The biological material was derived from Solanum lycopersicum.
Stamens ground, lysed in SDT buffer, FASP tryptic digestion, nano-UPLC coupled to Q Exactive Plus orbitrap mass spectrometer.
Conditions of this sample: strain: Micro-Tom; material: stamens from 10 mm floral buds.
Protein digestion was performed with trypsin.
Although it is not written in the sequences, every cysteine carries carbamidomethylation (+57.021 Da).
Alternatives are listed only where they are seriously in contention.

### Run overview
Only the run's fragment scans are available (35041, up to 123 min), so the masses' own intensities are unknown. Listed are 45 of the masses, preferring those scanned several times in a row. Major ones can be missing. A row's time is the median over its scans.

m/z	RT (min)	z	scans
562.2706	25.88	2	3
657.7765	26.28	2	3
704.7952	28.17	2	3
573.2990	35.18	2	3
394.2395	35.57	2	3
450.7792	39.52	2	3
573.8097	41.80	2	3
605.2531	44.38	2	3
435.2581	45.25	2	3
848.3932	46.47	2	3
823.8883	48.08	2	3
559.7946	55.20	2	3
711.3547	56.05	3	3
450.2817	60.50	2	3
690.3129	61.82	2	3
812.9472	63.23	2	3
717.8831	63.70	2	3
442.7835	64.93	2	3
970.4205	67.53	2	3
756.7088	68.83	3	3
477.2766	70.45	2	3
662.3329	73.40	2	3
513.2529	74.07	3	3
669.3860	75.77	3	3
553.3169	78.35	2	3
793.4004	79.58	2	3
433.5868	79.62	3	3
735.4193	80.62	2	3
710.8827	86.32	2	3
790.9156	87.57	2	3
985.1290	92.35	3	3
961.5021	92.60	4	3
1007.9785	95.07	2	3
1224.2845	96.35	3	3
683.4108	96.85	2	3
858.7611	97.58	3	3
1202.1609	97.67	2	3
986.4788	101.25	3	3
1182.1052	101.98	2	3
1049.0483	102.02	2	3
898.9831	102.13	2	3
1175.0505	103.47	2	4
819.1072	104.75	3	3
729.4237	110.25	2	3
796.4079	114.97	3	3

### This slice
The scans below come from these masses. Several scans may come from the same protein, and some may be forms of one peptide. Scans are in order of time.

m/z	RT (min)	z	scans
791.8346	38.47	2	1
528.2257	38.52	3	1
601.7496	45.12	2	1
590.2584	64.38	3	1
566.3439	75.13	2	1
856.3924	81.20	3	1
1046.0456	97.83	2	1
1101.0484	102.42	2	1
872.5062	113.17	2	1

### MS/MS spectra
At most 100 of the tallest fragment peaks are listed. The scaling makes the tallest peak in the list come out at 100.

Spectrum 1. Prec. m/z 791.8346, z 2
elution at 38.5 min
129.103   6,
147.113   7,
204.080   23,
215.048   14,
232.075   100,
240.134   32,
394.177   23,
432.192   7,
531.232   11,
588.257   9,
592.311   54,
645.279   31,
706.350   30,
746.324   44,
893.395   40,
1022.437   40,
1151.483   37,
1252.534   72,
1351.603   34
Candidate peptides:
#1 ACVTEEFTGGHCSK (almost certain)
Peak labels: y(1)+ = 147.113 | y(3)+ = 394.177 | y(4)+ = 531.232 | y(5)+ = 588.257 | y(6)+ = 645.279 | y(7)+ = 746.324 | y(8)+ = 893.395 | y(9)+ = 1022.437 | y(10)+ = 1151.483 | y(11)+ = 1252.534 | y(12)+ = 1351.603 | b(2)+ = 232.075 | b(4)+ = 432.192 | y(1)-H2O+ = 129.103 | a(2)+ = 204.080

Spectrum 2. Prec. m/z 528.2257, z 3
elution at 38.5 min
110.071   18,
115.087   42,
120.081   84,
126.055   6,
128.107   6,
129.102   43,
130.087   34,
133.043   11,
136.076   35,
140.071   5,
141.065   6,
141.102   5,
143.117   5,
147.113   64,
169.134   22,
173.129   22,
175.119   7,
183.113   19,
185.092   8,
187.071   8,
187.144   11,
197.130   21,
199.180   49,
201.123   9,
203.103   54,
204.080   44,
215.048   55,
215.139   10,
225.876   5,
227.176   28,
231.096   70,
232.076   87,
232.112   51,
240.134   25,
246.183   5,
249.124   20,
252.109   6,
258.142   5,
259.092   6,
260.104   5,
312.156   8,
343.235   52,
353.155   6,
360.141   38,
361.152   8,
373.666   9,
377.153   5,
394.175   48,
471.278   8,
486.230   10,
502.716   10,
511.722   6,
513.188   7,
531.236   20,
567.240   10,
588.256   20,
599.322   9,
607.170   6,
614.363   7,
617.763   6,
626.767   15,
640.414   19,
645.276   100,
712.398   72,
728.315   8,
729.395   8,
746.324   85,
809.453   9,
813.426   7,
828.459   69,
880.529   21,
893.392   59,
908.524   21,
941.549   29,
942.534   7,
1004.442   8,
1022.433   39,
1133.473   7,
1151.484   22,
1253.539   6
Same neutral mass as scan 1, in a different charge state and at about the same time. Recurring here: that scan's y(3)+, y(4)+, y(5)+, y(6)+, y(7)+, y(8)+, y(9)+ and y(10)+.
Candidate peptides:
#1 ACVTEEFTGGHCSK (almost certain)
Peak labels: y(1)+ = 147.113 | y(3)+ = 394.175 | y(4)+ = 531.236 | y(5)+ = 588.256 | y(6)+ = 645.276 | y(7)+ = 746.324 | y(7)++ = 373.666 | y(8)+ = 893.392 | y(9)+ = 1022.433 | y(9)++ = 511.722 | y(10)+ = 1151.484 | y(11)++ = 626.767 | b(2)+ = 232.076 | y(1)-H2O+ = 129.102 | y(1)-NH3+ = 130.087 | y(7)-H2O+ = 728.315 | y(9)-H2O++ = 502.716 | y(10)-H2O+ = 1133.473 | y(10)-H2O++ = 567.240 | y(11)-H2O++ = 617.763 | a(2)+ = 204.080 | internal VT-CO = 173.129 | internal VT-H2O = 183.113 | internal VT = 201.123 | internal TE-CO = 203.103 | internal TE = 231.096 | internal CV-CO = 232.112 | internal FT = 249.124 | internal GGH = 252.109 | internal EE = 259.092 | internal CV = 260.104 | internal TGGH = 353.155 | internal TEE = 360.141 | internal CVT = 361.152 | immonium H = 110.071 | immonium F = 120.081 | immonium C(cam) = 133.043
Likely also present: ILVDRDPVK (2+), giving b(2)+ = 227.176 | y(2)+ = 246.183 | y(3)+ = 343.235 | y(5)+ = 614.363 | b(6)+ = 712.398 | b(7)+ = 809.453 | y(7)+ = 828.459 | b(8)+ = 908.524

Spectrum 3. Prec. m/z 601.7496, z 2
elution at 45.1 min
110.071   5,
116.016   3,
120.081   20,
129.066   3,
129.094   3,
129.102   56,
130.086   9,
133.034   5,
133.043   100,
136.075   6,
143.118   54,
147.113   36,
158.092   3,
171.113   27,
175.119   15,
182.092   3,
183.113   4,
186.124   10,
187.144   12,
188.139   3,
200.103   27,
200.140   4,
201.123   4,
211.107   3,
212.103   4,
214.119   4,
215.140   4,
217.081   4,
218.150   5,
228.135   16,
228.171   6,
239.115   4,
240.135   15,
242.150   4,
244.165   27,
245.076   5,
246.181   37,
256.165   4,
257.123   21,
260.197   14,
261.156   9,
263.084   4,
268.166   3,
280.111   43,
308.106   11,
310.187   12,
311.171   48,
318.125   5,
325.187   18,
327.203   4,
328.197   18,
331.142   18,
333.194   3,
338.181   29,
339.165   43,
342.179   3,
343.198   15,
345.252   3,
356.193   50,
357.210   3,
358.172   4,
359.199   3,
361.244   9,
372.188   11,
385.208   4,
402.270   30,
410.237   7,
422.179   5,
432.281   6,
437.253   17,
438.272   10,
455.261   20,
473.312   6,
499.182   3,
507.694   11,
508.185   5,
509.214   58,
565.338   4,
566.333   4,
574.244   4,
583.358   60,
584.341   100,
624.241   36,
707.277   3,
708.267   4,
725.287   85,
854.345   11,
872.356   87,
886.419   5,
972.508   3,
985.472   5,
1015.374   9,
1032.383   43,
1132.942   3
Candidate peptides:
#1 GLCFTDSSCR (almost certain)
Peak labels: y(1)+ = 175.119 | y(3)+ = 422.179 | y(4)+ = 509.214 | y(5)+ = 624.241 | y(6)+ = 725.287 | y(7)+ = 872.356 | y(8)+ = 1032.383 | b(2)+ = 171.113 | b(3)+ = 331.142 | y(1)-NH3+ = 158.092 | y(2)-NH3+ = 318.125 | y(6)-H2O+ = 707.277 | y(6)-NH3+ = 708.267 | y(7)-H2O+ = 854.345 | y(8)-H2O++ = 507.694 | y(8)-NH3++ = 508.185 | a(2)+ = 143.118 | immonium F = 120.081 | immonium C(cam) = 133.043

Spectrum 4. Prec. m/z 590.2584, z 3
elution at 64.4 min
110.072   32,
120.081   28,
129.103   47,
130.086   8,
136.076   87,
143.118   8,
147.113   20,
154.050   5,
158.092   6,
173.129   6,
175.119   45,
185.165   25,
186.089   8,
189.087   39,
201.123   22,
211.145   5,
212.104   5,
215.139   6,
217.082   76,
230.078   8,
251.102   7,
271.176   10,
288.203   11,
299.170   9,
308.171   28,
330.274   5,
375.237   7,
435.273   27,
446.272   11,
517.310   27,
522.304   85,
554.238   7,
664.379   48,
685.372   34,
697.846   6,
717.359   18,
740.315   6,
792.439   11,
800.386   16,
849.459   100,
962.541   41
Candidate peptides:
#1 GIHMDEGDNDYSFLR (almost certain)
Peak labels: y(1)+ = 175.119 | y(2)+ = 288.203 | y(3)+ = 435.273 | y(4)+ = 522.304 | y(5)+ = 685.372 | y(6)+ = 800.386 | b(3)+ = 308.171 | b(5)+ = 554.238 | b(7)+ = 740.315 | y(1)-NH3+ = 158.092 | y(2)-NH3+ = 271.176 | a(2)+ = 143.118 | internal DN = 230.078 | internal YS = 251.102 | immonium H = 110.072 | immonium F = 120.081 | immonium Y = 136.076

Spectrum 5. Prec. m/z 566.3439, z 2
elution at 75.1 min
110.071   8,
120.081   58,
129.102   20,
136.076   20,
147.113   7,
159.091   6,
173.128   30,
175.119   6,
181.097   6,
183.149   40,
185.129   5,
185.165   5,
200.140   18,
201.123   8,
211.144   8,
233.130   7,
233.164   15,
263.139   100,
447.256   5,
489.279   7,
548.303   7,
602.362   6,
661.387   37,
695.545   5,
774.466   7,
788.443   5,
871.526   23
Candidate peptides:
#1 LFPIITAASAK (almost certain)
Peak labels: y(1)+ = 147.113 | y(5)+ = 447.256 | y(6)+ = 548.303 | y(7)+ = 661.387 | y(8)+ = 774.466 | y(9)+ = 871.526 | y(1)-H2O+ = 129.102 | y(2)-H2O+ = 200.140 | y(2)-NH3+ = 201.123 | a(2)+ = 233.164 | immonium F = 120.081

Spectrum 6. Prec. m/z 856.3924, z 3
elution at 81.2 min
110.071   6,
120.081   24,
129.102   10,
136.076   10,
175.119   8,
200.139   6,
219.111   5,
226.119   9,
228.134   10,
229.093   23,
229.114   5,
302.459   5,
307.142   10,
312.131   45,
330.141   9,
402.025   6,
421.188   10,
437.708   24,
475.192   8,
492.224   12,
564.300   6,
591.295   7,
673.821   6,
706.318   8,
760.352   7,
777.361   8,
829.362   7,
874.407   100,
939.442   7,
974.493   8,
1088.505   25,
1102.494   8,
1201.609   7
Candidate peptides:
#1 NNTYPQNCFLNIDVPADVANCK (almost certain)
Peak labels: y(2)+ = 307.142 | y(3)+ = 421.188 | y(4)+ = 492.224 | y(5)+ = 591.295 | y(6)+ = 706.318 | y(7)+ = 777.361 | y(8)+ = 874.407 | y(8)++ = 437.708 | y(10)+ = 1088.505 | b(2)+ = 229.093 | b(3)+ = 330.141 | y(1)-H2O+ = 129.102 | b(3)-H2O+ = 312.131 | b(4)-H2O+ = 475.192 | internal LN-CO = 200.139 | internal PQ = 226.119 | internal LN = 228.134 | immonium F = 120.081 | immonium Y = 136.076

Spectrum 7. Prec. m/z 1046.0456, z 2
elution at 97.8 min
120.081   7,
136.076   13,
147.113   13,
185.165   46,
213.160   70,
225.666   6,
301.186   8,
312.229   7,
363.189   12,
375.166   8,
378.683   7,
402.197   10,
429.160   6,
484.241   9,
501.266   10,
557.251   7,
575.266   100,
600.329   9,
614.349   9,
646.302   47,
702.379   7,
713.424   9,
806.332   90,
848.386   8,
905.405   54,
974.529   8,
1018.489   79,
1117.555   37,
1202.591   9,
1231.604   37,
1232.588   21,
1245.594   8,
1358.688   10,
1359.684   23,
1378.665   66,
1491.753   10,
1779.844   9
Candidate peptides:
#1 VLVSSNLFNVLVCAPDSEK (almost certain)
Peak labels: y(1)+ = 147.113 | y(3)+ = 363.189 | y(5)+ = 575.266 | y(6)+ = 646.302 | y(7)+ = 806.332 | y(8)+ = 905.405 | y(9)+ = 1018.489 | y(10)+ = 1117.555 | y(11)+ = 1231.604 | y(12)+ = 1378.665 | y(13)+ = 1491.753 | y(16)+ = 1779.844 | b(2)+ = 213.160 | b(3)+ = 312.229 | b(6)+ = 600.329 | b(7)+ = 713.424 | b(9)+ = 974.529 | y(5)-H2O+ = 557.251 | a(2)+ = 185.165 | internal SSNL = 402.197 | internal PDSE = 429.160 | immonium F = 120.081

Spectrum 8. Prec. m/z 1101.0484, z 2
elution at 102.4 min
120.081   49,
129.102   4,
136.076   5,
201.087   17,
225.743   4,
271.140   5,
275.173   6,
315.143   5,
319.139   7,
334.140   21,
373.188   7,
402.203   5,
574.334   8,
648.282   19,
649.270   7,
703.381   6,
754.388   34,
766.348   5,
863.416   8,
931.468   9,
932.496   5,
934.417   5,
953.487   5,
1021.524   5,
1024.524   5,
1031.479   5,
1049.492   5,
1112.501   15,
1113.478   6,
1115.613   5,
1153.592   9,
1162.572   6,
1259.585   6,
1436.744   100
Candidate peptides:
#1 EAFFNGVPSVSLSYEWIAGK (highly likely)
Peak labels: y(3)+ = 275.173 | y(5)+ = 574.334 | y(6)+ = 703.381 | y(8)+ = 953.487 | y(10)+ = 1153.592 | y(13)+ = 1436.744 | b(2)+ = 201.087 | y(1)-H2O+ = 129.102 | b(6)-H2O+ = 648.282 | b(6)-NH3+ = 649.270 | b(10)-NH3+ = 1031.479 | internal NGV = 271.140 | internal FNG = 319.139 | immonium F = 120.081 | immonium Y = 136.076

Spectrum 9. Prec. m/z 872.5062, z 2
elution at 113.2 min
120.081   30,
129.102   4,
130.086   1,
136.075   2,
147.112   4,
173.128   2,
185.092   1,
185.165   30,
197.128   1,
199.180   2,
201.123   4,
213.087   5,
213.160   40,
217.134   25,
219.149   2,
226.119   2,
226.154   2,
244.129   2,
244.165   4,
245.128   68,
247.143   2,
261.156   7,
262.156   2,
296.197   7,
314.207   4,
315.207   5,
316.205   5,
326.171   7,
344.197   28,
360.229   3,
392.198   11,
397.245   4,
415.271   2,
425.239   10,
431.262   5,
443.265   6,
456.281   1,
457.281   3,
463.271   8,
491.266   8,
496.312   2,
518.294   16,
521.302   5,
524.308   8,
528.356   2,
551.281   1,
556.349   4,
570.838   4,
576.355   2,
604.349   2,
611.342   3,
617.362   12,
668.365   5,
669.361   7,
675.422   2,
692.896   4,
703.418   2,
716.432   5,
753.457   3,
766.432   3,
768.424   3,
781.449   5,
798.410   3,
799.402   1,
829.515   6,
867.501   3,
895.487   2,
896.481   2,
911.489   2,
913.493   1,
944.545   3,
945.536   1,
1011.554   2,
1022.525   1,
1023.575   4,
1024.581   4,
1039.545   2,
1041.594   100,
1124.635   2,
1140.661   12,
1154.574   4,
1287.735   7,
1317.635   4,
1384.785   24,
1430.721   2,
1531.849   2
Candidate peptides:
#1 VLFPFVPDLVVSGINK (almost certain)
Peak labels: y(1)+ = 147.112 | y(2)+ = 261.156 | y(4)+ = 431.262 | y(5)+ = 518.294 | y(6)+ = 617.362 | y(7)+ = 716.432 | y(8)+ = 829.515 | y(9)+ = 944.545 | y(10)+ = 1041.594 | y(10)++ = 521.302 | y(11)+ = 1140.661 | y(11)++ = 570.838 | y(12)+ = 1287.735 | y(13)+ = 1384.785 | y(13)++ = 692.896 | y(14)+ = 1531.849 | y(14)++ = 766.432 | b(2)+ = 213.160 | b(3)+ = 360.229 | b(4)+ = 457.281 | b(5)+ = 604.349 | b(6)+ = 703.418 | y(1)-H2O+ = 129.102 | y(1)-NH3+ = 130.086 | y(2)-NH3+ = 244.129 | y(10)-H2O+ = 1023.575 | a(2)+ = 185.165 | a(5)+ = 576.355 | a(6)+ = 675.422 | internal PD-CO = 185.092 | internal VP = 197.128 | internal PD = 213.087 | internal FP-CO = 217.134 | internal FV-CO = 219.149 | internal FP = 245.128 | internal FV = 247.143 | internal PDL = 326.171 | internal PFV = 344.197 | internal FPF = 392.198 | internal VPDL = 425.239 | internal FPFV = 491.266 | internal PDLVV = 524.308 | internal PDLVVS = 611.342 | internal PFVPDL = 669.361 | immonium F = 120.081 | y(10)-H2O+ M+1 = 1024.581

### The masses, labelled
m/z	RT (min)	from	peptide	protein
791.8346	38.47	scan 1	ACVTEEFTGGHCSK	Knottins-like domain-containing protein (A0A3Q7IUI4)
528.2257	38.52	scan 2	ACVTEEFTGGHCSK	Knottins-like domain-containing protein (A0A3Q7IUI4)
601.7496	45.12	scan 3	GLCFTDSSCR	Knottins-like domain-containing protein (A0A3Q7IUI4)
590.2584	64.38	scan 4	GIHMDEGDNDYSFLR	Survival protein SurE-like phosphatase/nucleotidase domain-containing protein (A0A3Q7HPT3)
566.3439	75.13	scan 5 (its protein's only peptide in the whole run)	LFPIITAASAK	HMA domain-containing protein (A0A3Q7HDL2) (rests on one peptide)
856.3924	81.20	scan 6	NNTYPQNCFLNIDVPADVANCK	Survival protein SurE-like phosphatase/nucleotidase domain-containing protein (A0A3Q7HPT3)
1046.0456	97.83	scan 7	VLVSSNLFNVLVCAPDSEK	Survival protein SurE-like phosphatase/nucleotidase domain-containing protein (A0A3Q7HPT3)
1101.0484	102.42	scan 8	EAFFNGVPSVSLSYEWIAGK	Survival protein SurE-like phosphatase/nucleotidase domain-containing protein (A0A3Q7HPT3)
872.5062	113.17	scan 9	VLFPFVPDLVVSGINK	Survival protein SurE-like phosphatase/nucleotidase domain-containing protein (A0A3Q7HPT3)

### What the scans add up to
- Scans 1, 2 and 3: 2 peptides of Knottins-like domain-containing protein (LOC101249140, A0A3Q7IUI4). These scans cover residues 38-47 and 49-62 of its 105 residues.
- Scans 4, 6, 7, 8 and 9: 5 peptides of Survival protein SurE-like phosphatase/nucleotidase domain-containing protein (A0A3Q7HPT3). These scans cover residues 31-49, 92-107, 126-145, 171-192 and 257-271 of its 302 residues.